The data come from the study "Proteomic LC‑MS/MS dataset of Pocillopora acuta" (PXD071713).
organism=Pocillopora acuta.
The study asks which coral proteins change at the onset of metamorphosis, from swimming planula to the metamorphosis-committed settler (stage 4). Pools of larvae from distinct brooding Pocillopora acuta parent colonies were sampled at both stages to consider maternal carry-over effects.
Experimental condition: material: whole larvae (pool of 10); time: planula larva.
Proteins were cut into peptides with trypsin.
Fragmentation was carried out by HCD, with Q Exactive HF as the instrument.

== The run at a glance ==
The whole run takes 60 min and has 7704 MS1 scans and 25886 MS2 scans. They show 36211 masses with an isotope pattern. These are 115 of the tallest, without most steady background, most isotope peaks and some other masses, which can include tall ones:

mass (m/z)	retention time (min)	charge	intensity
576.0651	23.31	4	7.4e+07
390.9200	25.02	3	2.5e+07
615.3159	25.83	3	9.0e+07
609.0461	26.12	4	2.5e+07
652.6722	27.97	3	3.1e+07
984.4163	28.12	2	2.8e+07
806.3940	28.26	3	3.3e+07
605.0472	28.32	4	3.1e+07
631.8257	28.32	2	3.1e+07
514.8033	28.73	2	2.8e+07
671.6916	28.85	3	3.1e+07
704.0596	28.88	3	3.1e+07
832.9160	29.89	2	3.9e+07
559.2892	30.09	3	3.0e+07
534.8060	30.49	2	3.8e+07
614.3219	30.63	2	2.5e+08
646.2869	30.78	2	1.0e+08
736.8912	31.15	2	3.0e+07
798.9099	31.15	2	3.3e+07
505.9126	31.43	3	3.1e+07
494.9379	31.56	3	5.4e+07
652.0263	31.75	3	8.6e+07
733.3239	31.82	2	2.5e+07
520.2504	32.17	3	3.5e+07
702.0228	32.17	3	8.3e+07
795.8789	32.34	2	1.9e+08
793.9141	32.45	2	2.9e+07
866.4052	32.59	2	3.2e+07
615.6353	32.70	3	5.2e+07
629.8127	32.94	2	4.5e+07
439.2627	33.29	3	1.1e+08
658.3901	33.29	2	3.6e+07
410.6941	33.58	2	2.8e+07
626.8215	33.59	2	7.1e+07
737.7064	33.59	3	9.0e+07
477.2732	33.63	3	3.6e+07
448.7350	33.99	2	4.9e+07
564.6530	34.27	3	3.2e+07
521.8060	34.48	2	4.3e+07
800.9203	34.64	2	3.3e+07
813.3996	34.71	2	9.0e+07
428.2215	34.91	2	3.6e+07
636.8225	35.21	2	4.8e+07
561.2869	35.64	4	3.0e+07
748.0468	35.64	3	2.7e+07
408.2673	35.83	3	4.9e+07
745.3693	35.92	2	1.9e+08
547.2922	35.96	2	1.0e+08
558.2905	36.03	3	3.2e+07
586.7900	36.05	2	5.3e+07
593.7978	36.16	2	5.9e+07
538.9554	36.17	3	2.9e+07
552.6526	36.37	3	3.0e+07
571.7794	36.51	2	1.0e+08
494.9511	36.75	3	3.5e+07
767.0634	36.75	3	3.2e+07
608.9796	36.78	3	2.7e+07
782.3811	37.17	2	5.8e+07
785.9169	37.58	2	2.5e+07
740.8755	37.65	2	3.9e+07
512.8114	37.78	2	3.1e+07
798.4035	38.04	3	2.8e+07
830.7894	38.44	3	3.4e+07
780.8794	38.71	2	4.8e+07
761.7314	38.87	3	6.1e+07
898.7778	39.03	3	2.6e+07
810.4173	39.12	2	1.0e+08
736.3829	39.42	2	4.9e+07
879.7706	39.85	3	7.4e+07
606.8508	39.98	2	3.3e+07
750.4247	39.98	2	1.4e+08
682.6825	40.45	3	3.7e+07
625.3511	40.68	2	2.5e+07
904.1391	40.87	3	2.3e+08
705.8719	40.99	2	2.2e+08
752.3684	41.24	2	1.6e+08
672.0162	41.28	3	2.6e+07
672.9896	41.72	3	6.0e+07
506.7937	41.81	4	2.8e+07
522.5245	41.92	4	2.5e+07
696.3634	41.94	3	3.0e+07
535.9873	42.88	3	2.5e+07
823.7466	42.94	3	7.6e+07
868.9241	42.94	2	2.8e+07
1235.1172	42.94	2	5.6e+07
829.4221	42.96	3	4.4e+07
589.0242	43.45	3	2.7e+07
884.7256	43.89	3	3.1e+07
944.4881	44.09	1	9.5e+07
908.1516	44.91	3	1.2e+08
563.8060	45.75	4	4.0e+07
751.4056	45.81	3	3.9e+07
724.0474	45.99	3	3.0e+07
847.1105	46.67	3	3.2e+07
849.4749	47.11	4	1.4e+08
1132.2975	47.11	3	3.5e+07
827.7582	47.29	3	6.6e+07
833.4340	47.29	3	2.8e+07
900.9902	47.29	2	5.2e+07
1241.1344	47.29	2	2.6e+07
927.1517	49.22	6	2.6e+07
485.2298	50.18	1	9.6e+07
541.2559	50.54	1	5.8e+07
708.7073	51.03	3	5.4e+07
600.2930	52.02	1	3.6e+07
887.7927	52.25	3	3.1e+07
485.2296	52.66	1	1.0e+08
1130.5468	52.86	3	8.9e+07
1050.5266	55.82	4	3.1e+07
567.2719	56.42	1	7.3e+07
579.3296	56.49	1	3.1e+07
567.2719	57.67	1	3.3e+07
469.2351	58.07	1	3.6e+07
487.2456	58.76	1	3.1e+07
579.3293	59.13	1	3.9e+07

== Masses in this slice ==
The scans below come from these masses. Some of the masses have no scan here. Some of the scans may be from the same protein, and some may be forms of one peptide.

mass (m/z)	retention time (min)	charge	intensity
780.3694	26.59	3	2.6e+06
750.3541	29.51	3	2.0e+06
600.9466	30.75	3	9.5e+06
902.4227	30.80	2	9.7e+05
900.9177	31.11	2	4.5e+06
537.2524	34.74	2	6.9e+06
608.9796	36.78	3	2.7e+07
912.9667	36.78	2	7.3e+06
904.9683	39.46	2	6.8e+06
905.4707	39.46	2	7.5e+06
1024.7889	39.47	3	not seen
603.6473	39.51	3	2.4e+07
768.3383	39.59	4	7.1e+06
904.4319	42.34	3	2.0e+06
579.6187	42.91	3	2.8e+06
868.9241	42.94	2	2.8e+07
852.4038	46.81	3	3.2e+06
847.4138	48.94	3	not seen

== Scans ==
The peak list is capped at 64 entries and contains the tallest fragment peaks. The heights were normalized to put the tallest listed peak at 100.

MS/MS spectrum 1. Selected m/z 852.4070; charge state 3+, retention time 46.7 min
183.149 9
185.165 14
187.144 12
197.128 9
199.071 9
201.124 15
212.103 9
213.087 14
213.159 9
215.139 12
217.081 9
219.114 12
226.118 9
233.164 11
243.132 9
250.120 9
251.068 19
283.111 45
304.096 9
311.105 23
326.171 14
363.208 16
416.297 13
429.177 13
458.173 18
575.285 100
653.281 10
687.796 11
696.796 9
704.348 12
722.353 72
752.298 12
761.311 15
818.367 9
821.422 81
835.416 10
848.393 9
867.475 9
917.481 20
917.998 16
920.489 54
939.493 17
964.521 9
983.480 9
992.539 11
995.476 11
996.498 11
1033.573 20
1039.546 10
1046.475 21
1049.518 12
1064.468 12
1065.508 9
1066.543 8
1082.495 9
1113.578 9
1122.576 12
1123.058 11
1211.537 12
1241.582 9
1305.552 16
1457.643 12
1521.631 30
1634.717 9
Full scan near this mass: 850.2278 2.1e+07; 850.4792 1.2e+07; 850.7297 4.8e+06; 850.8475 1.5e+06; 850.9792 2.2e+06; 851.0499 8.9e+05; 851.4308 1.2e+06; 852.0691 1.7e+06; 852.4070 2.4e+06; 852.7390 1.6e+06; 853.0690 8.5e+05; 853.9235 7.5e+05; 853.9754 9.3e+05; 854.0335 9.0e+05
Interpreted peaks:
m/z 185.17: internal LV-CO
m/z 199.07: internal ES-H2O
m/z 213.09: internal PD
m/z 213.16: internal LV
m/z 215.14: internal EL-CO
m/z 217.08: internal ES
m/z 243.13: internal EL
m/z 250.12: y2
m/z 283.11: a2
m/z 311.11: b2
m/z 326.17: internal PDL
m/z 363.21: y3
m/z 429.18: internal PDLC
m/z 458.17: b3
m/z 575.29: y5
m/z 653.28: b11 2+
m/z 687.80: b12-H2O 2+
m/z 696.80: b12 2+
m/z 704.35: y6-H2O
m/z 722.35: y6
m/z 761.31: b13 2+
m/z 818.37: b6
m/z 821.42: y7
m/z 920.49: y8
m/z 1033.57: y9
m/z 1046.48: b8
m/z 1305.55: b11
m/z 1521.63: b13
m/z 1634.72: b14
Likeliest peptide: M[+15.9949]YFGFRVESGDSELVVFPDLCK selected as M+1
Est. probability: 90%
Source protein: CUB and zona pellucida-like domain-containing protein 1 (PMEA_00024742, A0AAU9XKK1, Pocillopora meandrina)

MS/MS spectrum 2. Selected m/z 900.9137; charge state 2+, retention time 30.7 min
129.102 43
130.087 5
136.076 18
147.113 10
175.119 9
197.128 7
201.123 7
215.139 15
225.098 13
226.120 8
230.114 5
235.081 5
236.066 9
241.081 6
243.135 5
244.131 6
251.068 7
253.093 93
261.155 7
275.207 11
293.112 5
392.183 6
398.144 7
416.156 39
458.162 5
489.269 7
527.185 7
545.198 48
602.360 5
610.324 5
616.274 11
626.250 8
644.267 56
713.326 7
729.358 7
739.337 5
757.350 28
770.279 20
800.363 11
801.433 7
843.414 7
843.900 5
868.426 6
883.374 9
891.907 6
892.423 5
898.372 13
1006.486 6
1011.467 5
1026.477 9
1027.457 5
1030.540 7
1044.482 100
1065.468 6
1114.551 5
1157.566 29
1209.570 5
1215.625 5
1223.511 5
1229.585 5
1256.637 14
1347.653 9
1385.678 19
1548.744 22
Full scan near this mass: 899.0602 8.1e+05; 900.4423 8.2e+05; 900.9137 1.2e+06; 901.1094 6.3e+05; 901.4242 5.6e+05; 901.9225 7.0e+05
Interpreted peaks:
m/z 129.10: y1-H2O
m/z 130.09: y1-NH3
m/z 136.08: immonium Y
m/z 147.11: y1
m/z 225.10: a2
m/z 235.08: b2-H2O
m/z 244.13: internal DK
m/z 253.09: b2
m/z 275.21: y2
m/z 293.11: internal YE
m/z 392.18: internal YEV
m/z 398.14: b3-H2O
m/z 416.16: b3
m/z 527.19: b4-H2O
m/z 545.20: b4
m/z 610.32: y5
m/z 616.27: a5
m/z 626.25: b5-H2O
m/z 644.27: b5
m/z 713.33: y6
m/z 729.36: a6
m/z 739.34: b6-H2O
m/z 757.35: b6
m/z 800.36: y7
m/z 891.91: precursor-H2O 2+
m/z 1026.48: y9-H2O
m/z 1027.46: y9-NH3
m/z 1044.48: y9
m/z 1157.57: y10
m/z 1256.64: y11
m/z 1385.68: y12
m/z 1548.74: y13
Likeliest peptide: DHYEVIPFSCGYDKK
Est. probability: 90%
Source protein: CUB and zona pellucida-like domain-containing protein 1 (PMEA_00024742, A0AAU9XKK1, Pocillopora meandrina)

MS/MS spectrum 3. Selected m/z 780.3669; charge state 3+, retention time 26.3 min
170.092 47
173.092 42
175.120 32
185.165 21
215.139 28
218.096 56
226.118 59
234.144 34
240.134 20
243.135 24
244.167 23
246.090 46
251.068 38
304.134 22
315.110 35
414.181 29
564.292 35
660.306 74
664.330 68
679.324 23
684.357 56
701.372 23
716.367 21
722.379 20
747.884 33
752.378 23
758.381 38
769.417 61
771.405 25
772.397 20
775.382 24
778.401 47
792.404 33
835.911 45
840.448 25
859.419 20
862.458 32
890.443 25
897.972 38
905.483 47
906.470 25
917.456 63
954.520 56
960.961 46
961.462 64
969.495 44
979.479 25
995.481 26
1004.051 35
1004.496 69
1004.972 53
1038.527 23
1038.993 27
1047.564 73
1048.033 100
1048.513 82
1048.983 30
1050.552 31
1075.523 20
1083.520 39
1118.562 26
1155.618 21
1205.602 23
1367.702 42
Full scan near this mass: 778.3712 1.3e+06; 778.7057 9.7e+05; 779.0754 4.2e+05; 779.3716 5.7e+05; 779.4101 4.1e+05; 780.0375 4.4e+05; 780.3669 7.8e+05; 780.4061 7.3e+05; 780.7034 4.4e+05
Interpreted peaks:
m/z 173.09: b2
m/z 175.12: y1
m/z 226.12: b3-H2O
m/z 564.29: y5
m/z 679.32: y6
m/z 684.36: y12 2+
m/z 775.38: y7-NH3
m/z 778.40: y14 2+
m/z 792.40: y7
m/z 835.91: y15 2+
m/z 905.48: y8
m/z 917.46: y16 2+
m/z 960.96: y17 2+
m/z 961.46: y17 2+ M+1
m/z 995.48: y18-H2O 2+
m/z 1038.99: b20 2+
m/z 1083.52: y20 2+
m/z 1155.62: y10
m/z 1367.70: y12
Likeliest peptide: ATASSSYDSTPDHLIIDKACSR selected as M+1
Est. probability: 90%
Source protein: CUB and zona pellucida-like domain-containing protein 1 (PMEA_00024742, A0AAU9XKK1, Pocillopora meandrina)

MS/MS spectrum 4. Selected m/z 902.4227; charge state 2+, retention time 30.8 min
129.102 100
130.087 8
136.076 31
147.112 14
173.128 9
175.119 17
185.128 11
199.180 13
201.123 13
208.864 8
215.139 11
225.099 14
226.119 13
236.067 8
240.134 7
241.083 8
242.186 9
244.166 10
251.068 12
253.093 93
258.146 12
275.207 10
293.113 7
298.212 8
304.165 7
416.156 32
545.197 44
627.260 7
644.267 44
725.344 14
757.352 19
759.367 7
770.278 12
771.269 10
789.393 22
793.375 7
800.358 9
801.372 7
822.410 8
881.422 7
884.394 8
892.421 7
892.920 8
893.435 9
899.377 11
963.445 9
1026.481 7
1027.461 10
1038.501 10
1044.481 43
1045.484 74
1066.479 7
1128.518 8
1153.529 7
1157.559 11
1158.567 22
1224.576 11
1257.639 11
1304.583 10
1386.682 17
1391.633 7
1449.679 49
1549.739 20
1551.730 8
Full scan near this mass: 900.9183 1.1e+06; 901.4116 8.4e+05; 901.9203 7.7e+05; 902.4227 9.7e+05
Interpreted peaks:
m/z 129.10: y1-H2O
m/z 130.09: y1-NH3
m/z 136.08: immonium Y
m/z 147.11: y1
m/z 225.10: a2
m/z 253.09: b2
m/z 275.21: y2
m/z 416.16: b3
m/z 545.20: b4
m/z 644.27: b5
m/z 757.35: b6
m/z 800.36: y7
m/z 1027.46: y9-NH3
m/z 1044.48: y9
m/z 1045.48: y9 M+1
m/z 1157.56: y10
m/z 1158.57: y10 M+1
Likeliest peptide: DHYEVIPFSCGYDKK selected as M+3
Est. probability: 90%
Source protein: CUB and zona pellucida-like domain-containing protein 1 (PMEA_00024742, A0AAU9XKK1, Pocillopora meandrina)

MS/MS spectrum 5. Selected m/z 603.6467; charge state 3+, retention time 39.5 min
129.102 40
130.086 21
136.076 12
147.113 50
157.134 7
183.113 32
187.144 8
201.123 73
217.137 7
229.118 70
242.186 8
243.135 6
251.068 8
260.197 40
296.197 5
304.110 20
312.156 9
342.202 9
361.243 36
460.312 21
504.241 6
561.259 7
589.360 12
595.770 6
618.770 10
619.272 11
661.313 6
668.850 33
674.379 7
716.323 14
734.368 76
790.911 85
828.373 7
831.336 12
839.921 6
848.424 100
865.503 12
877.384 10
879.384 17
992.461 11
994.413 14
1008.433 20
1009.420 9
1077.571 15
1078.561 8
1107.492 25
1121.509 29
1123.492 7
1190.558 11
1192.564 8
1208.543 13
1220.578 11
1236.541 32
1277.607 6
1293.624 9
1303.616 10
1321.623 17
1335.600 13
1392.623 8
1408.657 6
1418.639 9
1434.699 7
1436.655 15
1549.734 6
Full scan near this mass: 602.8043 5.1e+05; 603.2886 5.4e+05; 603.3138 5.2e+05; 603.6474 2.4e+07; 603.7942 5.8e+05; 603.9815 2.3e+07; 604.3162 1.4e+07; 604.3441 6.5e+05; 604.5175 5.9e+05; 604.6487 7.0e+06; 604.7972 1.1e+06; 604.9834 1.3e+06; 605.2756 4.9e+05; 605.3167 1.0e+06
Interpreted peaks:
m/z 129.10: y1-H2O
m/z 130.09: y1-NH3
m/z 136.08: immonium Y
m/z 147.11: y1
m/z 201.12: a2
m/z 229.12: b2
m/z 242.19: y2-H2O
m/z 243.14: internal IE
m/z 260.20: y2
m/z 342.20: b3
m/z 361.24: y3
m/z 460.31: y4
m/z 504.24: internal IMCR
m/z 589.36: y5
m/z 668.85: y11 2+
m/z 734.37: y12 2+
m/z 790.91: y13 2+
m/z 848.42: y14 2+
m/z 865.50: y7
m/z 1077.57: y9
m/z 1107.49: b9
m/z 1220.58: b10
m/z 1549.73: b13
Likeliest peptide: IDIMCRPDYIEVTLK
Est. probability: 90%
Source protein: CUB and zona pellucida-like domain-containing protein 1 (PMEA_00024742, A0AAU9XKK1, Pocillopora meandrina)

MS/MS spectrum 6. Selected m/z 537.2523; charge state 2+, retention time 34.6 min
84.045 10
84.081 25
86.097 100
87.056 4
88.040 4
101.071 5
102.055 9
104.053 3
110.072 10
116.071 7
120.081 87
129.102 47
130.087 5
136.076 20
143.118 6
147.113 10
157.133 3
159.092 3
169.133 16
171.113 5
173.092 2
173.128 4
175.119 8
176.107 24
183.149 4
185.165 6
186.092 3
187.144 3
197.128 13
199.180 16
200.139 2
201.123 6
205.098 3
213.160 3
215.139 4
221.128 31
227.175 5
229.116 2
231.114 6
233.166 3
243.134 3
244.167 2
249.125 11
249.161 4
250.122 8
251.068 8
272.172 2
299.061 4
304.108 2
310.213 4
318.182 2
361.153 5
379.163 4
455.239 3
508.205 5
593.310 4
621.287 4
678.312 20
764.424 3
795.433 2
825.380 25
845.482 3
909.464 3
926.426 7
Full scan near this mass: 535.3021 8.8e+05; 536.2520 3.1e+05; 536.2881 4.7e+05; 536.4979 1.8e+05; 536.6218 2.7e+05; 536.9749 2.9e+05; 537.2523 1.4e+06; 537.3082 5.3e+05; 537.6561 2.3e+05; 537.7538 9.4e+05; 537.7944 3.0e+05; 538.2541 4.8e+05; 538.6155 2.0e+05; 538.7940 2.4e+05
Interpreted peaks:
m/z 84.05: immonium E-H2O
m/z 84.08: immonium K-NH3
m/z 86.10: immonium L/I
m/z 102.06: immonium E
m/z 120.08: immonium F
m/z 129.10: y1-H2O
m/z 130.09: y1-NH3
m/z 143.12: internal GL-CO
m/z 147.11: y1
m/z 171.11: internal GL
m/z 205.10: internal FG
m/z 215.14: internal LE-CO
m/z 221.13: a2
m/z 231.11: b2-H2O
m/z 243.13: internal LE
m/z 249.13: b2
m/z 250.12: y2
m/z 318.18: internal FGL
m/z 361.15: y3-H2O
m/z 379.16: y3
m/z 508.21: y4
m/z 621.29: y5
m/z 678.31: y6
m/z 825.38: y7
m/z 926.43: y8
Likeliest peptide: FTFGLEECK
Est. probability: 90%
Source protein: CUB and zona pellucida-like domain-containing protein 1 (PMEA_00024742, A0AAU9XKK1, Pocillopora meandrina)

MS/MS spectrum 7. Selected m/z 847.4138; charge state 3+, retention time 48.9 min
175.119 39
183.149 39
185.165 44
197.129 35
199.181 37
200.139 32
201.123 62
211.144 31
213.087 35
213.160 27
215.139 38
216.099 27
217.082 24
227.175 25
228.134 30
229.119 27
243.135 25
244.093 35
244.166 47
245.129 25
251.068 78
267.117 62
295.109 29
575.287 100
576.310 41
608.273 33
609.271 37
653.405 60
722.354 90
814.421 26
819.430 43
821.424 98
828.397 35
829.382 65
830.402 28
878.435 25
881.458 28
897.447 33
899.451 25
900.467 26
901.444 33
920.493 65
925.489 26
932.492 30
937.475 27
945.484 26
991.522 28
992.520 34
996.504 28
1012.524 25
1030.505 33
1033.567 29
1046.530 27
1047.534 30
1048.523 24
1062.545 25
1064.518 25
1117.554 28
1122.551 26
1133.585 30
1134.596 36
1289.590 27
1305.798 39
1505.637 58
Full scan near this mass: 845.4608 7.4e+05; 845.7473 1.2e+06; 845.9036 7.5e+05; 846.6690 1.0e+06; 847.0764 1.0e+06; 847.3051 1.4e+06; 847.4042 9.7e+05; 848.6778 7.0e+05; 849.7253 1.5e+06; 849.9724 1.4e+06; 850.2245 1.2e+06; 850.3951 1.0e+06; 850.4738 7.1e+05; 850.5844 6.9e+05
Interpreted peaks:
m/z 267.12: a2
m/z 295.11: b2
m/z 575.29: y5
m/z 722.35: y6
m/z 821.42: y7
m/z 901.44: b7
m/z 920.49: y8
m/z 1033.57: y9
m/z 1122.55: y20 2+
m/z 1505.64: b13
Likeliest peptide: MYFGFRVESGDSELVVFPDLCK selected as M+2
Est. probability: 90%
Source protein: CUB and zona pellucida-like domain-containing protein 1 (PMEA_00024742, A0AAU9XKK1, Pocillopora meandrina)

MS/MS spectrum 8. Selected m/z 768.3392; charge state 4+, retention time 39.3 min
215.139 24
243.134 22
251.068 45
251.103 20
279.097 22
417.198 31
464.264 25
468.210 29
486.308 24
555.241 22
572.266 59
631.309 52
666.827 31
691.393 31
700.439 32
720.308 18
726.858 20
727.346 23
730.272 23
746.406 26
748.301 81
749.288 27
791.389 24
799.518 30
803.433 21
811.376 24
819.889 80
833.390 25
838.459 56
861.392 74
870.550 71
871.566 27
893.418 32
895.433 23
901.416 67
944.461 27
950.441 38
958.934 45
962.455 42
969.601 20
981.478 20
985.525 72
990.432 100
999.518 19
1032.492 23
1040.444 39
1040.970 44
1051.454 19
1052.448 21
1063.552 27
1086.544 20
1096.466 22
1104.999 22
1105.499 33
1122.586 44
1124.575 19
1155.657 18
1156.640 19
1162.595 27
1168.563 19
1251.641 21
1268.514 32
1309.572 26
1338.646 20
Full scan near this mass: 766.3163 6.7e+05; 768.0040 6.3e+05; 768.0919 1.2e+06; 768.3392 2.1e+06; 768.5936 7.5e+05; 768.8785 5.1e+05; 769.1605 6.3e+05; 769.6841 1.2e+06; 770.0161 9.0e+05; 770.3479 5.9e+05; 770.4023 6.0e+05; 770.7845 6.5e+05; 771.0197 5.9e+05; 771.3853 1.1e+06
Interpreted peaks:
m/z 215.14: internal TL
m/z 243.13: internal LE
m/z 251.10: internal YD-CO
m/z 279.10: internal YD
m/z 464.26: y4
m/z 691.39: y6
m/z 720.31: a7
m/z 726.86: y12 2+
m/z 748.30: b7
m/z 791.39: y13 2+
m/z 811.38: y14-NH3 2+
m/z 819.89: y14 2+
m/z 833.39: a8
m/z 838.46: y7
m/z 861.39: b8
m/z 901.42: y15 2+
m/z 958.93: y16 2+
m/z 985.53: y8
m/z 990.43: b9
m/z 1040.44: y17 2+
m/z 1096.47: y18-NH3 2+
m/z 1105.00: y18 2+
m/z 1105.50: y18 2+ M+1
m/z 1122.59: y9
m/z 1251.64: y10
m/z 1268.51: b11
m/z 1338.65: y11
Likeliest peptide: ACSRDNTLEYDYGENSEHFFNLAAFR selected as M+1
Est. probability: 90%
Source protein: CUB and zona pellucida-like domain-containing protein 1 (PMEA_00024742, A0AAU9XKK1, Pocillopora meandrina)

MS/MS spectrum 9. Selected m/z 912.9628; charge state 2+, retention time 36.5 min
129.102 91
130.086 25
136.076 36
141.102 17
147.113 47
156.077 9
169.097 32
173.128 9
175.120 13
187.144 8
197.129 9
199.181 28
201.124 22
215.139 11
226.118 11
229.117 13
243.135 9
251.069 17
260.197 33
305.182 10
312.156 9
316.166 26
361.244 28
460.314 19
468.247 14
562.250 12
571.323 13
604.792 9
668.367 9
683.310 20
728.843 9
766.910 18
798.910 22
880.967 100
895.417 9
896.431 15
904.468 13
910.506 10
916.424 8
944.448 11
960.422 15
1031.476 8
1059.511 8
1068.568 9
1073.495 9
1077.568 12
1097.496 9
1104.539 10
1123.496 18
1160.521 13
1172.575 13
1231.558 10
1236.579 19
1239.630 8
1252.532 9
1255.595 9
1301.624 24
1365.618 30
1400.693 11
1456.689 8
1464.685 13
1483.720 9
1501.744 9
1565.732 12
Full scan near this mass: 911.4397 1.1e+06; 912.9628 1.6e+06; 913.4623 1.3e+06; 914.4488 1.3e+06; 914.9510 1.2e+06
Against scan 5, this peptide measures about 15.99 Da heavier. Recurring here: scan 5's b2, y1, y2, y3, y4 and y9. Shifted by that mass, divided by the ion's charge: scan 5's b9 to 1123.50, b10 to 1236.58, b13 to 1565.73, y13 2+ to 798.91.
Interpreted peaks:
m/z 129.10: y1-H2O
m/z 130.09: y1-NH3
m/z 136.08: immonium Y
m/z 147.11: y1
m/z 201.12: a2
m/z 229.12: b2
m/z 260.20: y2
m/z 361.24: y3
m/z 460.31: y4
m/z 562.25: b9 2+
m/z 683.31: b11 2+
m/z 766.91: y13-CH4SO 2+
m/z 798.91: y13 2+
m/z 880.97: precursor-CH4SO 2+
m/z 896.43: b8-CH4SO
m/z 960.42: b8
m/z 1077.57: y9
m/z 1123.50: b9
m/z 1172.58: b10-CH4SO
m/z 1236.58: b10
m/z 1301.62: b11-CH4SO
m/z 1365.62: b11
m/z 1400.69: b12-CH4SO
m/z 1464.69: b12
m/z 1483.72: y12
m/z 1501.74: b13-CH4SO
m/z 1565.73: b13
Likeliest peptide: IDIM[+15.9949]CRPDYIEVTLK
Est. probability: 90%
Source protein: CUB and zona pellucida-like domain-containing protein 1 (PMEA_00024742, A0AAU9XKK1, Pocillopora meandrina)

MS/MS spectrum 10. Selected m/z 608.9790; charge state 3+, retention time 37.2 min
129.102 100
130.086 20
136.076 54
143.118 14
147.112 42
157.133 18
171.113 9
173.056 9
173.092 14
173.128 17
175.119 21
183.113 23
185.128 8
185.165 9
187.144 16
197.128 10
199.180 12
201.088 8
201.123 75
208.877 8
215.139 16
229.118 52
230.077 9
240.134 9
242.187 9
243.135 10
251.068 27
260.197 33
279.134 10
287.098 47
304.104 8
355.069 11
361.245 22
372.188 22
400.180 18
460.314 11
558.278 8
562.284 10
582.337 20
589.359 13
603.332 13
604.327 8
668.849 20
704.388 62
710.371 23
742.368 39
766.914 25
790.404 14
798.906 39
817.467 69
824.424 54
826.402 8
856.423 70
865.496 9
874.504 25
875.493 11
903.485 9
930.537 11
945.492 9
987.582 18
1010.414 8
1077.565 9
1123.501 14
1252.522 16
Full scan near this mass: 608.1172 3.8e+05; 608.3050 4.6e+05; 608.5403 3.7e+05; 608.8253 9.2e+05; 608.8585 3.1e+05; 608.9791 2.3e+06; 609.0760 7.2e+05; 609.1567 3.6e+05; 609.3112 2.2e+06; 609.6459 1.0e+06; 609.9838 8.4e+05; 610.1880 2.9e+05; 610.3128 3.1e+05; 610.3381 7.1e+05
Same neutral mass as scan 9, at another charge. Shared peaks include that scan's b2, b9, y1, y2, y3, y4 and y13 2+.
Interpreted peaks:
m/z 129.10: y1-H2O
m/z 130.09: y1-NH3
m/z 136.08: immonium Y
m/z 147.11: y1
m/z 201.12: a2
m/z 229.12: b2
m/z 242.19: y2-H2O
m/z 260.20: y2
m/z 361.25: y3
m/z 460.31: y4
m/z 589.36: y5
m/z 668.85: y11 2+
m/z 710.37: y12-CH4SO 2+
m/z 742.37: y12 2+
m/z 766.91: y13-CH4SO 2+
m/z 790.40: y13-NH3 2+
m/z 798.91: y13 2+
m/z 824.42: y14-CH4SO 2+
m/z 856.42: y14 2+
m/z 865.50: y7
m/z 1123.50: b9
Likeliest peptide: IDIM[+15.9949]CRPDYIEVTLK
Est. probability: 90%
Source protein: CUB and zona pellucida-like domain-containing protein 1 (PMEA_00024742, A0AAU9XKK1, Pocillopora meandrina)

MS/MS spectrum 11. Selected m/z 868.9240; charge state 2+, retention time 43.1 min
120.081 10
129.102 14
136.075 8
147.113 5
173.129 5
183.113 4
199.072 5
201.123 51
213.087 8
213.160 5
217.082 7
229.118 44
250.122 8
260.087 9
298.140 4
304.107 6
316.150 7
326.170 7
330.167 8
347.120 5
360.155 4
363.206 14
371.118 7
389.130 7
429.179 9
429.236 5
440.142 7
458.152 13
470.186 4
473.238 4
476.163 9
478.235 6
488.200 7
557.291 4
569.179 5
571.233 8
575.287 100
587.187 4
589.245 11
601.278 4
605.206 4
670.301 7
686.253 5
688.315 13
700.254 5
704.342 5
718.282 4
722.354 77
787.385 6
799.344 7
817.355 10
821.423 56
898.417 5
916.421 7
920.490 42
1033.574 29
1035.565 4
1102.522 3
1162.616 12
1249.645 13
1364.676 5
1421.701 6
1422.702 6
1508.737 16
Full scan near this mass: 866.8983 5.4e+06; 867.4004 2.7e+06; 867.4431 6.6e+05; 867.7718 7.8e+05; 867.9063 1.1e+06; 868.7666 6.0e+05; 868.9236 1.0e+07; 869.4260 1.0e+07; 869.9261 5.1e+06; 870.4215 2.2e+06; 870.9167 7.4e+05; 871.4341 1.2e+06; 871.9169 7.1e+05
Interpreted peaks:
m/z 120.08: immonium F
m/z 129.10: y1-H2O
m/z 147.11: y1
m/z 199.07: internal ES-H2O
m/z 201.12: a2
m/z 213.09: internal PD
m/z 213.16: internal LV
m/z 217.08: internal ES
m/z 229.12: b2
m/z 250.12: y2
m/z 260.09: internal SGD
m/z 298.14: b3-H2O
m/z 316.15: b3
m/z 326.17: internal PDL
m/z 330.17: internal SEL
m/z 347.12: internal SGDS
m/z 360.16: internal FPD
m/z 363.21: y3
m/z 389.13: internal ESGD
m/z 429.18: internal PDLC
m/z 429.24: internal SELV
m/z 470.19: b5-H2O
m/z 473.24: internal FPDL
m/z 478.24: y4
m/z 488.20: b5
m/z 575.29: y5
m/z 704.34: y6-H2O
m/z 722.35: y6
m/z 799.34: b8-H2O
m/z 817.36: b8
m/z 821.42: y7
m/z 898.42: b9-H2O
m/z 916.42: b9
m/z 920.49: y8
m/z 1033.57: y9
m/z 1162.62: y10
m/z 1249.65: y11
m/z 1364.68: y12
m/z 1421.70: y13
m/z 1422.70: y13 M+1
m/z 1508.74: y14
Likeliest peptide: VESGDSELVVFPDLCK
Est. probability: 90%
Source protein: CUB and zona pellucida-like domain-containing protein 1 (PMEA_00024742, A0AAU9XKK1, Pocillopora meandrina)

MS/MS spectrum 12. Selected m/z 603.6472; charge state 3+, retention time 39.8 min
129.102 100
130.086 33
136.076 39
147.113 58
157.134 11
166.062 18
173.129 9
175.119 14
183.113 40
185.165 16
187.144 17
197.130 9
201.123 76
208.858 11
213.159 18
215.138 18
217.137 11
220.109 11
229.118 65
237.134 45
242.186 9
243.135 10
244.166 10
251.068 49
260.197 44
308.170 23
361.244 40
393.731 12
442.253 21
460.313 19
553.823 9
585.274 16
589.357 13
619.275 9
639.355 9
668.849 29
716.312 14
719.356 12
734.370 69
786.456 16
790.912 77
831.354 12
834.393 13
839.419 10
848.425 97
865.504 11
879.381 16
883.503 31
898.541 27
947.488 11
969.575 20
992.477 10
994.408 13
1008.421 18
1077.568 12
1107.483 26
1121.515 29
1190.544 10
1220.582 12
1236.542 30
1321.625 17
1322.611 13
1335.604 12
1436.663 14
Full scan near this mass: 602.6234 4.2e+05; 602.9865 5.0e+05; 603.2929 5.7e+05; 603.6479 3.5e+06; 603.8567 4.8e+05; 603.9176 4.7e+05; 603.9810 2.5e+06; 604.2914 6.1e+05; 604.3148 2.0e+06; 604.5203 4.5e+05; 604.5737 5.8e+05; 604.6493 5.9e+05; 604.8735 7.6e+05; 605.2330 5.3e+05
The same precursor as scan 5 and at about the same time. Shared peaks include scan 5's y3, y4, y5, y7, y11 2+, y12 2+, y13 2+ and y14 2+.
Interpreted peaks:
m/z 129.10: y1-H2O
m/z 130.09: y1-NH3
m/z 136.08: immonium Y
m/z 147.11: y1
m/z 187.14: internal TL-CO
m/z 197.13: internal TL-H2O
m/z 201.12: a2
m/z 215.14: internal TL
m/z 229.12: b2
m/z 242.19: y2-H2O
m/z 243.14: internal IE
m/z 260.20: y2
m/z 361.24: y3
m/z 460.31: y4
m/z 589.36: y5
m/z 668.85: y11 2+
m/z 734.37: y12 2+
m/z 790.91: y13 2+
m/z 839.42: y14-H2O 2+
m/z 848.43: y14 2+
m/z 865.50: y7
m/z 1220.58: b10
Likeliest peptide: IDIMCRPDYIEVTLK
Est. probability: 90%
Source protein: CUB and zona pellucida-like domain-containing protein 1 (PMEA_00024742, A0AAU9XKK1, Pocillopora meandrina)

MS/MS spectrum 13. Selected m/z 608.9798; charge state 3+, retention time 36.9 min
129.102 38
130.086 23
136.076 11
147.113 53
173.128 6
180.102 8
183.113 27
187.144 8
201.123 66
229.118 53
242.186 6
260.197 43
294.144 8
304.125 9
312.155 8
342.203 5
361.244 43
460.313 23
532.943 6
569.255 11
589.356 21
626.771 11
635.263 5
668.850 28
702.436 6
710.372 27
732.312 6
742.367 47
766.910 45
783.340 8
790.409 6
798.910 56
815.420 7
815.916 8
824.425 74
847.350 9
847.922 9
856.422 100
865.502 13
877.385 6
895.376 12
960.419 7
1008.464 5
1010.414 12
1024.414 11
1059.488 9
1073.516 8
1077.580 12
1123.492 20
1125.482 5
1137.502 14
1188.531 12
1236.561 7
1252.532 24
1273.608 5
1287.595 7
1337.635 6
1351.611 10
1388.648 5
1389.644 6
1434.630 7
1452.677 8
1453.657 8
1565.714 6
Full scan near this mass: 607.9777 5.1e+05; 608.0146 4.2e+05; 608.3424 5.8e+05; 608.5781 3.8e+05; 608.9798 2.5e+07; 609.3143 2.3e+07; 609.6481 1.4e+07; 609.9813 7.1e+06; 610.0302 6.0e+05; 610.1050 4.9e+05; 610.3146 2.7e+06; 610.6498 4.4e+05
Same precursor as scan 10 and at about the same time. Shared peaks include scan 10's y3, y4, y5, y7, y11 2+, y12 2+, y13 2+ and y14 2+.
Interpreted peaks:
m/z 129.10: y1-H2O
m/z 130.09: y1-NH3
m/z 136.08: immonium Y
m/z 147.11: y1
m/z 201.12: a2
m/z 229.12: b2
m/z 242.19: y2-H2O
m/z 260.20: y2
m/z 342.20: b3
m/z 361.24: y3
m/z 460.31: y4
m/z 532.94: y13 3+
m/z 589.36: y5
m/z 668.85: y11 2+
m/z 702.44: y6
m/z 710.37: y12-CH4SO 2+
m/z 742.37: y12 2+
m/z 766.91: y13-CH4SO 2+
m/z 798.91: y13 2+
m/z 824.43: y14-CH4SO 2+
m/z 856.42: y14 2+
m/z 865.50: y7
m/z 960.42: b8
m/z 1059.49: b9-CH4SO
m/z 1077.58: y9
m/z 1123.49: b9
Likeliest peptide: IDIM[+15.9949]CRPDYIEVTLK
Est. probability: 90%
Source protein: CUB and zona pellucida-like domain-containing protein 1 (PMEA_00024742, A0AAU9XKK1, Pocillopora meandrina)

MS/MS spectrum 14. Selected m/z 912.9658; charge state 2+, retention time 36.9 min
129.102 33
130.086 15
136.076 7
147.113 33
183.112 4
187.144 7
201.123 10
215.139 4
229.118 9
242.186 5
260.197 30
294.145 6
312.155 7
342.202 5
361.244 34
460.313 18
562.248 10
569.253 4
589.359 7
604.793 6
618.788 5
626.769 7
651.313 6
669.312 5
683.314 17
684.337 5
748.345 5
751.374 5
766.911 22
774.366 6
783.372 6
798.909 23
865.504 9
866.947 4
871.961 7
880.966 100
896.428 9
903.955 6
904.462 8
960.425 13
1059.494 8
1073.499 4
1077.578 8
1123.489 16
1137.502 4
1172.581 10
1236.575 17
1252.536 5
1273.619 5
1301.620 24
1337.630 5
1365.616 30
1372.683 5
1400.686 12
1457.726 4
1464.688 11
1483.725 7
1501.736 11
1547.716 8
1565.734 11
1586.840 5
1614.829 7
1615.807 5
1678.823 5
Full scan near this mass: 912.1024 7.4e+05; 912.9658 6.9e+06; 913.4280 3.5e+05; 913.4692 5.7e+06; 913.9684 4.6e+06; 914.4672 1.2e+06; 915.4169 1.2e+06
Same neutral mass as scan 13, in a different charge state and at about the same time. The peaks in common include scan 13's y1, y2, y3, y4, y5, y7, y9 and y13 2+.
Interpreted peaks:
m/z 129.10: y1-H2O
m/z 130.09: y1-NH3
m/z 136.08: immonium Y
m/z 147.11: y1
m/z 187.14: internal TL-CO
m/z 201.12: a2
m/z 215.14: internal TL
m/z 229.12: b2
m/z 242.19: y2-H2O
m/z 260.20: y2
m/z 342.20: b3
m/z 361.24: y3
m/z 460.31: y4
m/z 562.25: b9 2+
m/z 589.36: y5
m/z 618.79: b10 2+
m/z 683.31: b11 2+
m/z 748.35: b6
m/z 766.91: y13-CH4SO 2+
m/z 774.37: b13-H2O 2+
m/z 783.37: b13 2+
m/z 798.91: y13 2+
m/z 865.50: y7
m/z 880.97: precursor-CH4SO 2+
m/z 896.43: b8-CH4SO
m/z 903.96: precursor-H2O 2+
m/z 904.46: precursor-H2O 2+ M+1
m/z 960.43: b8
m/z 1059.49: b9-CH4SO
m/z 1077.58: y9
m/z 1123.49: b9
m/z 1172.58: b10-CH4SO
m/z 1236.58: b10
m/z 1301.62: b11-CH4SO
m/z 1337.63: a11
m/z 1365.62: b11
m/z 1400.69: b12-CH4SO
m/z 1464.69: b12
m/z 1483.73: y12
m/z 1501.74: b13-CH4SO
m/z 1547.72: b13-H2O
m/z 1565.73: b13
m/z 1678.82: b14
Likeliest peptide: IDIM[+15.9949]CRPDYIEVTLK
Est. probability: 90%
Source protein: CUB and zona pellucida-like domain-containing protein 1 (PMEA_00024742, A0AAU9XKK1, Pocillopora meandrina)

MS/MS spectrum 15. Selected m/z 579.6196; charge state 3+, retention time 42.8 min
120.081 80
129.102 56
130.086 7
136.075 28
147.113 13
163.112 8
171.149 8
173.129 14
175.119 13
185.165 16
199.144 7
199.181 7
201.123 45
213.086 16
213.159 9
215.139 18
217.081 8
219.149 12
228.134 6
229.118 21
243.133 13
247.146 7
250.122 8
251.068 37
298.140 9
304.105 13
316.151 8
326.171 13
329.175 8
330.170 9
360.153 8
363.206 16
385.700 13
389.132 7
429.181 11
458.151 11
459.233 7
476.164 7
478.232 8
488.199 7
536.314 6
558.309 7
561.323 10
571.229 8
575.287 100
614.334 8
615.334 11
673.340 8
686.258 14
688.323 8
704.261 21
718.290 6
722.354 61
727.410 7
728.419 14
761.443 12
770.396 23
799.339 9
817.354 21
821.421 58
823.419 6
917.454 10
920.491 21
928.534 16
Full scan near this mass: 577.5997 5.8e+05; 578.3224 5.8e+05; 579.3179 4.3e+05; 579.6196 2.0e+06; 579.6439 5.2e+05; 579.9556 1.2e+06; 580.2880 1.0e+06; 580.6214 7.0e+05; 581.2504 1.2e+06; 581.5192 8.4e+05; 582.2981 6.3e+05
The same neutral mass as scan 11, in a different charge state and at about the same time. The peaks in common include that scan's y1, y2, y3, y4, y5, y6, y7 and y8.
Interpreted peaks:
m/z 120.08: immonium F
m/z 129.10: y1-H2O
m/z 130.09: y1-NH3
m/z 147.11: y1
m/z 171.15: internal VV-CO
m/z 185.17: internal LV-CO
m/z 199.14: internal VV
m/z 201.12: a2
m/z 213.09: internal PD
m/z 213.16: internal LV
m/z 215.14: internal EL-CO
m/z 217.08: internal ES
m/z 219.15: internal VF-CO
m/z 229.12: b2
m/z 243.13: internal EL
m/z 247.15: internal VF
m/z 250.12: y2
m/z 298.14: b3-H2O
m/z 316.15: b3
m/z 326.17: internal PDL
m/z 360.15: internal FPD
m/z 363.21: y3
m/z 389.13: internal ESGD
m/z 429.18: internal PDLC
m/z 478.23: y4
m/z 488.20: b5
m/z 575.29: y5
m/z 686.26: b7-H2O
m/z 722.35: y6
m/z 799.34: b8-H2O
m/z 817.35: b8
m/z 821.42: y7
m/z 920.49: y8
Likeliest peptide: VESGDSELVVFPDLCK
Est. probability: 90%
Source protein: CUB and zona pellucida-like domain-containing protein 1 (PMEA_00024742, A0AAU9XKK1, Pocillopora meandrina)

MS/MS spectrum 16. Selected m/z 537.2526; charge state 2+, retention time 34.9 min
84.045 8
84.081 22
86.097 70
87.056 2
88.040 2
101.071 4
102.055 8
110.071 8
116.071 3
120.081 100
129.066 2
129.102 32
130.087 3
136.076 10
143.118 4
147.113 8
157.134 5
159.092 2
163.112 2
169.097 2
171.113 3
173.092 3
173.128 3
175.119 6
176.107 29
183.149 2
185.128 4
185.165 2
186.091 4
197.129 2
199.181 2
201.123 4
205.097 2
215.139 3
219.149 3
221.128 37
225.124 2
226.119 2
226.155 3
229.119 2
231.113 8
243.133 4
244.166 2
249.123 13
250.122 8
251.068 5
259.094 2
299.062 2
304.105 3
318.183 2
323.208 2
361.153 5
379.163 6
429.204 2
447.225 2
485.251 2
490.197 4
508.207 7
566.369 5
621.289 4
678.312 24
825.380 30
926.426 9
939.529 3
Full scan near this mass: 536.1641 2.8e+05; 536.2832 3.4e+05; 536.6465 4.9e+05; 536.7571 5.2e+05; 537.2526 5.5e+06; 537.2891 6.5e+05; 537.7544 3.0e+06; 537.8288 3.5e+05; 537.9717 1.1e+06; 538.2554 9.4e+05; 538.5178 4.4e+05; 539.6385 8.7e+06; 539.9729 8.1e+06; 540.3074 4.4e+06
The same precursor as scan 6 and at about the same time. Shared peaks include scan 6's y1, y2, y3, y4, y5, y6, y7 and y8.
Interpreted peaks:
m/z 84.05: immonium E-H2O
m/z 84.08: immonium K-NH3
m/z 86.10: immonium L/I
m/z 102.06: immonium E
m/z 120.08: immonium F
m/z 129.10: y1-H2O
m/z 130.09: y1-NH3
m/z 143.12: internal GL-CO
m/z 147.11: y1
m/z 171.11: internal GL
m/z 205.10: internal FG
m/z 215.14: internal LE-CO
m/z 221.13: a2
m/z 225.12: internal LE-H2O
m/z 231.11: b2-H2O
m/z 243.13: internal LE
m/z 249.12: b2
m/z 250.12: y2
m/z 259.09: internal EE
m/z 318.18: internal FGL
m/z 361.15: y3-H2O
m/z 379.16: y3
m/z 447.23: internal FGLE
m/z 490.20: y4-H2O
m/z 508.21: y4
m/z 621.29: y5
m/z 678.31: y6
m/z 825.38: y7
m/z 926.43: y8
Likeliest peptide: FTFGLEECK
Est. probability: 90%
Source protein: CUB and zona pellucida-like domain-containing protein 1 (PMEA_00024742, A0AAU9XKK1, Pocillopora meandrina)

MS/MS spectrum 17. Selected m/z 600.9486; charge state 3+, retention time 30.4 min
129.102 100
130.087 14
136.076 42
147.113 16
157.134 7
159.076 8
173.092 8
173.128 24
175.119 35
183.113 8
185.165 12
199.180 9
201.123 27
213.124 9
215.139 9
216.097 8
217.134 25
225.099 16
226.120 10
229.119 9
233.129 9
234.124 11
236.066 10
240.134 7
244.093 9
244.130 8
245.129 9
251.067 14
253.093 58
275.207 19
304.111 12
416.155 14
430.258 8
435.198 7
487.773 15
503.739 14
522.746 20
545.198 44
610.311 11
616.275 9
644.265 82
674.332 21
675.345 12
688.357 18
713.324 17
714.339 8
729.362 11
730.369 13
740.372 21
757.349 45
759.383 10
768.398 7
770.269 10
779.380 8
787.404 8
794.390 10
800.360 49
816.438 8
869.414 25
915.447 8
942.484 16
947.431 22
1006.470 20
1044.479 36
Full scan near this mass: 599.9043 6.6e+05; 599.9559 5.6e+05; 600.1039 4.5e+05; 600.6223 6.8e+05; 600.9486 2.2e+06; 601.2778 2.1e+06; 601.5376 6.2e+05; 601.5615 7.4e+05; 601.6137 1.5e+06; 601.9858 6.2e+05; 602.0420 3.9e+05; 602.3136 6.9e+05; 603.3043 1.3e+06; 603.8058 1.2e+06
The same neutral mass as scan 2, in a different charge state and at about the same time. Shared peaks include that scan's b5, b6, y1, y2, y5, y6, y7 and y9.
Interpreted peaks:
m/z 129.10: y1-H2O
m/z 130.09: y1-NH3
m/z 136.08: immonium Y
m/z 147.11: y1
m/z 201.12: internal EV-CO
m/z 217.13: internal PF-CO
m/z 225.10: a2
m/z 229.12: internal EV
m/z 244.13: internal DK
m/z 245.13: internal PF
m/z 253.09: b2
m/z 275.21: y2
m/z 416.16: b3
m/z 522.75: y9 2+
m/z 545.20: b4
m/z 610.31: y5
m/z 616.28: a5
m/z 644.27: b5
m/z 713.32: y6
m/z 757.35: b6
m/z 800.36: y7
m/z 947.43: y8
m/z 1044.48: y9
Likeliest peptide: DHYEVIPFSCGYDKK
Est. probability: 90%
Source protein: CUB and zona pellucida-like domain-containing protein 1 (PMEA_00024742, A0AAU9XKK1, Pocillopora meandrina)

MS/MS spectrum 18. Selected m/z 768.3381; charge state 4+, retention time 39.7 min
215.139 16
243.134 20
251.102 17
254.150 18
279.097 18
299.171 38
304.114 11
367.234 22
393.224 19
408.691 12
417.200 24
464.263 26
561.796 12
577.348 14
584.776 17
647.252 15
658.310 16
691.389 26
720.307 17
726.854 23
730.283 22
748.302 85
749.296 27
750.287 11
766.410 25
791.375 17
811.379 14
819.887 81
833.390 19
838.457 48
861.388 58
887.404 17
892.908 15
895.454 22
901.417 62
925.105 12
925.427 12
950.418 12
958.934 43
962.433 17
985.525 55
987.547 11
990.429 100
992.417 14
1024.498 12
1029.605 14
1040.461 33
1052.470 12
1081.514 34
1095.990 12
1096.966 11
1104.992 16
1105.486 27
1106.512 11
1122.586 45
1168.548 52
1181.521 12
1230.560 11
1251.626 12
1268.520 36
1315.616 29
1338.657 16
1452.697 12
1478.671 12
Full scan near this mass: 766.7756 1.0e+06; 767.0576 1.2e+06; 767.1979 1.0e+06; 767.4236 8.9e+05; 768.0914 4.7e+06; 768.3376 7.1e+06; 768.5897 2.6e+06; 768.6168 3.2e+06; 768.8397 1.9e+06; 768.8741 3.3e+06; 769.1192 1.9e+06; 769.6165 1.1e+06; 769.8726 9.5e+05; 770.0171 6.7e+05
Interpreted peaks:
m/z 215.14: internal TL
m/z 243.13: internal LE
m/z 251.10: internal YD-CO
m/z 279.10: internal YD
m/z 299.17: internal NLA
m/z 393.22: y3
m/z 464.26: y4
m/z 561.80: y9 2+
m/z 577.35: y5
m/z 647.25: b6
m/z 691.39: y6
m/z 720.31: a7
m/z 726.85: y12 2+
m/z 748.30: b7
m/z 791.38: y13 2+
m/z 811.38: y14-NH3 2+
m/z 819.89: y14 2+
m/z 833.39: a8
m/z 838.46: y7
m/z 861.39: b8
m/z 892.91: y15-NH3 2+
m/z 901.42: y15 2+
m/z 950.42: y16-NH3 2+
m/z 958.93: y16 2+
m/z 962.43: a9
m/z 985.53: y8
m/z 990.43: b9
m/z 1040.46: y17 2+
m/z 1104.99: y18 2+
m/z 1105.49: y18 2+ M+1
m/z 1122.59: y9
m/z 1251.63: y10
m/z 1268.52: b11
m/z 1338.66: y11
m/z 1452.70: y12
Likeliest peptide: ACSRDNTLEYDYGENSEHFFNLAAFR selected as M+1
Est. probability: 90%
Source protein: CUB and zona pellucida-like domain-containing protein 1 (PMEA_00024742, A0AAU9XKK1, Pocillopora meandrina)

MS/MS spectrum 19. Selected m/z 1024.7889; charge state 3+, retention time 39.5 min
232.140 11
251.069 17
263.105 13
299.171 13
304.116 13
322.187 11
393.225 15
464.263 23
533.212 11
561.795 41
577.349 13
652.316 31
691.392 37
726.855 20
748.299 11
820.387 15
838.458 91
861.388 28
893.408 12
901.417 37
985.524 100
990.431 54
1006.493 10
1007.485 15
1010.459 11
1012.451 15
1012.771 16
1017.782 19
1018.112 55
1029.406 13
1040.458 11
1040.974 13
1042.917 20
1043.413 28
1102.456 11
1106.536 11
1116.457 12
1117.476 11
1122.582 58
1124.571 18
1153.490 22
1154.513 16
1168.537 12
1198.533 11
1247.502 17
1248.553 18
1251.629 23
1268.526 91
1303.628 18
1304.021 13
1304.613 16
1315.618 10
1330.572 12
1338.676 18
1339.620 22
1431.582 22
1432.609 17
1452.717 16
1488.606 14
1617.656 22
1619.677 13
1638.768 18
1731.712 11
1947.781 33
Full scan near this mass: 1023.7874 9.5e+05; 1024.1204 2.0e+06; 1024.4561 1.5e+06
Interpreted peaks:
m/z 299.17: internal NLA
m/z 322.19: y2
m/z 393.23: y3
m/z 464.26: y4
m/z 533.21: b5
m/z 561.80: y9 2+
m/z 577.35: y5
m/z 691.39: y6
m/z 726.86: y12 2+
m/z 748.30: b7
m/z 838.46: y7
m/z 861.39: b8
m/z 901.42: y15 2+
m/z 985.52: y8
m/z 990.43: b9
m/z 1017.78: precursor-H2O 3+
m/z 1018.11: precursor-NH3 3+
m/z 1040.46: y17 2+
m/z 1042.92: b18 2+
m/z 1043.41: b18 2+ M+1
m/z 1116.46: b19 2+
m/z 1122.58: y9
m/z 1153.49: b10
m/z 1251.63: y10
m/z 1268.53: b11
m/z 1330.57: b23-NH3 2+
m/z 1338.68: y11
m/z 1431.58: b12
m/z 1452.72: y12
m/z 1488.61: b13
m/z 1617.66: b14
m/z 1638.77: y14
m/z 1731.71: b15
m/z 1947.78: b17
Likeliest peptide: ACSRDNTLEYDYGENSEHFFNLAAFR selected as M+3
Est. probability: 90%
Source protein: CUB and zona pellucida-like domain-containing protein 1 (PMEA_00024742, A0AAU9XKK1, Pocillopora meandrina)

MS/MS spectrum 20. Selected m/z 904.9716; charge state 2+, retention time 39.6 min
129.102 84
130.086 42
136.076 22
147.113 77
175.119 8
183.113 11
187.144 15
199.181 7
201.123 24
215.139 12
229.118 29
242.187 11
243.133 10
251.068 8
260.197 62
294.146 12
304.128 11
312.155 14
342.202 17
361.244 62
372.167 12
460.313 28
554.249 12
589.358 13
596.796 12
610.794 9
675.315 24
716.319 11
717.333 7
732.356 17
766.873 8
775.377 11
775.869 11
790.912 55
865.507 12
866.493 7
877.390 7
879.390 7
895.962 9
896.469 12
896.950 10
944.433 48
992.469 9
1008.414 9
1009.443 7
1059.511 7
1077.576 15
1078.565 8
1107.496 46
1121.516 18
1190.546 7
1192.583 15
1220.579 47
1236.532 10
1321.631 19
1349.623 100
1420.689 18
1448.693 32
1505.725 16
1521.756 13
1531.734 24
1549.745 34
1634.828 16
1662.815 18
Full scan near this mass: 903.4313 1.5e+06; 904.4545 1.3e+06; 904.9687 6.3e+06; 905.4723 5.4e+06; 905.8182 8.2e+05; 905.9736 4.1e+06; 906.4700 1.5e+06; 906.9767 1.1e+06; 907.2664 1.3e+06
Same neutral mass as scan 12, at another charge and at about the same time. Recurring here: that scan's b10, y1, y2, y3, y4, y5, y7 and y13 2+.
Interpreted peaks:
m/z 129.10: y1-H2O
m/z 130.09: y1-NH3
m/z 136.08: immonium Y
m/z 147.11: y1
m/z 187.14: internal TL-CO
m/z 201.12: a2
m/z 215.14: internal TL
m/z 229.12: b2
m/z 242.19: y2-H2O
m/z 243.13: internal IE
m/z 260.20: y2
m/z 342.20: b3
m/z 361.24: y3
m/z 460.31: y4
m/z 554.25: b9 2+
m/z 589.36: y5
m/z 610.79: b10 2+
m/z 675.32: b11 2+
m/z 732.36: b6
m/z 775.38: b13 2+
m/z 790.91: y13 2+
m/z 865.51: y7
m/z 895.96: precursor-H2O 2+
m/z 896.47: precursor-H2O 2+ M+1
m/z 944.43: b8
m/z 1077.58: y9
m/z 1107.50: b9
m/z 1192.58: a10
m/z 1220.58: b10
m/z 1321.63: a11
m/z 1349.62: b11
m/z 1420.69: a12
m/z 1448.69: b12
m/z 1531.73: b13-H2O
m/z 1549.75: b13
m/z 1634.83: a14
m/z 1662.82: b14
Likeliest peptide: IDIMCRPDYIEVTLK
Est. probability: 90%
Source protein: CUB and zona pellucida-like domain-containing protein 1 (PMEA_00024742, A0AAU9XKK1, Pocillopora meandrina)

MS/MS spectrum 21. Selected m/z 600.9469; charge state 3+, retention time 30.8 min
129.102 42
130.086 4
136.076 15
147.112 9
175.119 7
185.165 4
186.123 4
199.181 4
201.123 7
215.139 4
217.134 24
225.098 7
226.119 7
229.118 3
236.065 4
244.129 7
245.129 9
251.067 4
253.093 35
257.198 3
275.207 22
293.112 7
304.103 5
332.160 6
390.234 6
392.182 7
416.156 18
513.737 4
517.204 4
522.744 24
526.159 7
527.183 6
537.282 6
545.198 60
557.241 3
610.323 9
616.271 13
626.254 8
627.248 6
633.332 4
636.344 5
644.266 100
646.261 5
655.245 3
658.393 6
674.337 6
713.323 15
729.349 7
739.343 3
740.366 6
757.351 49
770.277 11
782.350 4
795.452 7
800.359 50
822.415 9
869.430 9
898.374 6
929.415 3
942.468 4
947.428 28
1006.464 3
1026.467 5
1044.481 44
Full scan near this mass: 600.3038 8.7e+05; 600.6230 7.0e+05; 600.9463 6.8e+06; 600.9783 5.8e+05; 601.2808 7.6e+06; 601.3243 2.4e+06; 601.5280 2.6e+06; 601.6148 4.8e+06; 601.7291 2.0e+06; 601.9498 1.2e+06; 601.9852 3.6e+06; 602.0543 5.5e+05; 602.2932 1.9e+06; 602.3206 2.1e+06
Same precursor as scan 17 and at about the same time. The peaks in common include scan 17's y1, y2, y5, y6, y7, y8, y9 and y9 2+.
Interpreted peaks:
m/z 129.10: y1-H2O
m/z 130.09: y1-NH3
m/z 136.08: immonium Y
m/z 147.11: y1
m/z 201.12: internal EV-CO
m/z 217.13: internal PF-CO
m/z 225.10: a2
m/z 229.12: internal EV
m/z 244.13: internal DK
m/z 245.13: internal PF
m/z 253.09: b2
m/z 257.20: y2-H2O
m/z 275.21: y2
m/z 293.11: internal YE
m/z 332.16: internal PFS
m/z 390.23: y3
m/z 392.18: internal YEV
m/z 416.16: b3
m/z 513.74: y9-H2O 2+
m/z 517.20: a4
m/z 522.74: y9 2+
m/z 527.18: b4-H2O
m/z 545.20: b4
m/z 610.32: y5
m/z 616.27: a5
m/z 626.25: b5-H2O
m/z 644.27: b5
m/z 713.32: y6
m/z 739.34: b6-H2O
m/z 757.35: b6
m/z 782.35: y7-H2O
m/z 800.36: y7
m/z 929.42: y8-H2O
m/z 947.43: y8
m/z 1026.47: y9-H2O
m/z 1044.48: y9
Likeliest peptide: DHYEVIPFSCGYDKK
Est. probability: 90%
Source protein: CUB and zona pellucida-like domain-containing protein 1 (PMEA_00024742, A0AAU9XKK1, Pocillopora meandrina)

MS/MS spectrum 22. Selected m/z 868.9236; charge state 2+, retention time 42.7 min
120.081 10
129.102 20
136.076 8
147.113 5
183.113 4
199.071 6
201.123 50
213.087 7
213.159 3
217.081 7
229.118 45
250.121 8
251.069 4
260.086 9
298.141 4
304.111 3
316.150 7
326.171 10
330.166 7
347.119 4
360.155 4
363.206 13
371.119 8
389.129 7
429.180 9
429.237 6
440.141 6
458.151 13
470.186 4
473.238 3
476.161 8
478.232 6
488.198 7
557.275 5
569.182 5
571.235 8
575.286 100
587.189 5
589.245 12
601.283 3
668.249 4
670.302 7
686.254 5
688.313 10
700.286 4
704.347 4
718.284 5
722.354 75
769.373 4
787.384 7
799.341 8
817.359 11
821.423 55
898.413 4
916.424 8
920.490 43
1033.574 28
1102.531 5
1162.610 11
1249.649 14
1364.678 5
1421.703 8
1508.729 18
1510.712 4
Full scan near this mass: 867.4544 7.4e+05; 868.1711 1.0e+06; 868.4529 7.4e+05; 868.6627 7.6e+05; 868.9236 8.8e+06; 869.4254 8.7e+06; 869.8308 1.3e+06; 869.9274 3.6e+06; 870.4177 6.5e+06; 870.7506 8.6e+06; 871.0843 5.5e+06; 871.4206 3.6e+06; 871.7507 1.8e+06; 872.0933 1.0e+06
Same precursor as scan 11 and at about the same time. Shared peaks include that scan's y7, y8, y9, y10, y11, y12, y13 and y14.
Interpreted peaks:
m/z 120.08: immonium F
m/z 129.10: y1-H2O
m/z 147.11: y1
m/z 199.07: internal ES-H2O
m/z 201.12: a2
m/z 213.09: internal PD
m/z 213.16: internal LV
m/z 217.08: internal ES
m/z 229.12: b2
m/z 250.12: y2
m/z 260.09: internal SGD
m/z 298.14: b3-H2O
m/z 316.15: b3
m/z 326.17: internal PDL
m/z 330.17: internal SEL
m/z 347.12: internal SGDS
m/z 360.16: internal FPD
m/z 363.21: y3
m/z 389.13: internal ESGD
m/z 429.18: internal PDLC
m/z 429.24: internal SELV
m/z 470.19: b5-H2O
m/z 473.24: internal FPDL
m/z 478.23: y4
m/z 488.20: b5
m/z 557.28: y5-H2O
m/z 575.29: y5
m/z 704.35: y6-H2O
m/z 722.35: y6
m/z 799.34: b8-H2O
m/z 817.36: b8
m/z 821.42: y7
m/z 898.41: b9-H2O
m/z 916.42: b9
m/z 920.49: y8
m/z 1033.57: y9
m/z 1162.61: y10
m/z 1249.65: y11
m/z 1364.68: y12
m/z 1421.70: y13
m/z 1508.73: y14
Likeliest peptide: VESGDSELVVFPDLCK
Est. probability: 90%
Source protein: CUB and zona pellucida-like domain-containing protein 1 (PMEA_00024742, A0AAU9XKK1, Pocillopora meandrina)

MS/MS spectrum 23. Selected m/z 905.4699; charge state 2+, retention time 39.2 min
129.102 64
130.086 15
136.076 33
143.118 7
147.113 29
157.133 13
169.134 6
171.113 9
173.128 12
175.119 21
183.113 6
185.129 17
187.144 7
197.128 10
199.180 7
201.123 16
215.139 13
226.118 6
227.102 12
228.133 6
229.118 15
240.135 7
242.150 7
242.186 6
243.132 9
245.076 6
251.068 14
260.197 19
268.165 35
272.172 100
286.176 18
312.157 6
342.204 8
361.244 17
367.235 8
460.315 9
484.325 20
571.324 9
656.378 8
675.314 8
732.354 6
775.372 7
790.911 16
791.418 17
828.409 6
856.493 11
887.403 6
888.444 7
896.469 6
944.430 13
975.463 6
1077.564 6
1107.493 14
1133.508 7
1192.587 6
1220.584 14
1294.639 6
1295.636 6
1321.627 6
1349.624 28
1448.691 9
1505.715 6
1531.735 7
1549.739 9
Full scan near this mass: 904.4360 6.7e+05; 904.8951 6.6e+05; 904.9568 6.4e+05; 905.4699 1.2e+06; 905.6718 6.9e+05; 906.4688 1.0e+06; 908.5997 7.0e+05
Interpreted peaks:
m/z 129.10: y1-H2O
m/z 130.09: y1-NH3
m/z 136.08: immonium Y
m/z 147.11: y1
m/z 201.12: a2
m/z 229.12: b2
m/z 242.19: y2-H2O
m/z 260.20: y2
m/z 342.20: b3
m/z 361.24: y3
m/z 460.32: y4
m/z 675.31: b11 2+
m/z 732.35: b6
m/z 775.37: b13 2+
m/z 790.91: y13 2+
m/z 791.42: y13 2+ M+1
m/z 944.43: b8
m/z 1107.49: b9
m/z 1192.59: a10
m/z 1220.58: b10
m/z 1321.63: a11
m/z 1349.62: b11
m/z 1448.69: b12
m/z 1531.74: b13-H2O
m/z 1549.74: b13
Likeliest peptide: IDIMCRPDYIEVTLK selected as M+1
Est. probability: 90%
Source protein: CUB and zona pellucida-like domain-containing protein 1 (PMEA_00024742, A0AAU9XKK1, Pocillopora meandrina)

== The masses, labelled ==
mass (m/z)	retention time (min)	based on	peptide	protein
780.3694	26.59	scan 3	ATASSSYDSTPDHLIIDKACSR selected as M+1	CUB and zona pellucida-like domain-containing protein 1 (A0AAU9XKK1)
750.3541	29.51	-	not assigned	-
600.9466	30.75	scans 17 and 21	DHYEVIPFSCGYDKK	CUB and zona pellucida-like domain-containing protein 1 (A0AAU9XKK1)
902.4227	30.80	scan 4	DHYEVIPFSCGYDKK selected as M+3	CUB and zona pellucida-like domain-containing protein 1 (A0AAU9XKK1)
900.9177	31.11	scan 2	DHYEVIPFSCGYDKK	CUB and zona pellucida-like domain-containing protein 1 (A0AAU9XKK1)
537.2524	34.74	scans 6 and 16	FTFGLEECK	CUB and zona pellucida-like domain-containing protein 1 (A0AAU9XKK1)
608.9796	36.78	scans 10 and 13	IDIM[+15.9949]CRPDYIEVTLK	CUB and zona pellucida-like domain-containing protein 1 (A0AAU9XKK1)
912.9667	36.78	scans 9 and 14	IDIM[+15.9949]CRPDYIEVTLK	CUB and zona pellucida-like domain-containing protein 1 (A0AAU9XKK1)
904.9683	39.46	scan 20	IDIMCRPDYIEVTLK	CUB and zona pellucida-like domain-containing protein 1 (A0AAU9XKK1)
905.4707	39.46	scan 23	IDIMCRPDYIEVTLK selected as M+1	CUB and zona pellucida-like domain-containing protein 1 (A0AAU9XKK1)
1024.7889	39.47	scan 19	ACSRDNTLEYDYGENSEHFFNLAAFR selected as M+3	CUB and zona pellucida-like domain-containing protein 1 (A0AAU9XKK1)
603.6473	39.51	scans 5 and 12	IDIMCRPDYIEVTLK	CUB and zona pellucida-like domain-containing protein 1 (A0AAU9XKK1)
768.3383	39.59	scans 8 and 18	ACSRDNTLEYDYGENSEHFFNLAAFR selected as M+1	CUB and zona pellucida-like domain-containing protein 1 (A0AAU9XKK1)
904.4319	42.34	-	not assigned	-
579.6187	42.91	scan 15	VESGDSELVVFPDLCK	CUB and zona pellucida-like domain-containing protein 1 (A0AAU9XKK1)
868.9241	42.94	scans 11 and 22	VESGDSELVVFPDLCK	CUB and zona pellucida-like domain-containing protein 1 (A0AAU9XKK1)
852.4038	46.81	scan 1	M[+15.9949]YFGFRVESGDSELVVFPDLCK selected as M+1	CUB and zona pellucida-like domain-containing protein 1 (A0AAU9XKK1)
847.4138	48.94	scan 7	MYFGFRVESGDSELVVFPDLCK selected as M+2	CUB and zona pellucida-like domain-containing protein 1 (A0AAU9XKK1)

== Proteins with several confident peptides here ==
- Scans 1, 2, 3, 4, 5, 6, 7, 8, 9, 10, 11, 12, 13, 14, 15, 16, 17, 18, 19, 20, 21, 22 and 23: 7 peptides of CUB and zona pellucida-like domain-containing protein 1 (PMEA_00024742, A0AAU9XKK1, Pocillopora meandrina). These scans cover residues 154-168, 201-209, 241-255 and 309-374 of its 1953 residues.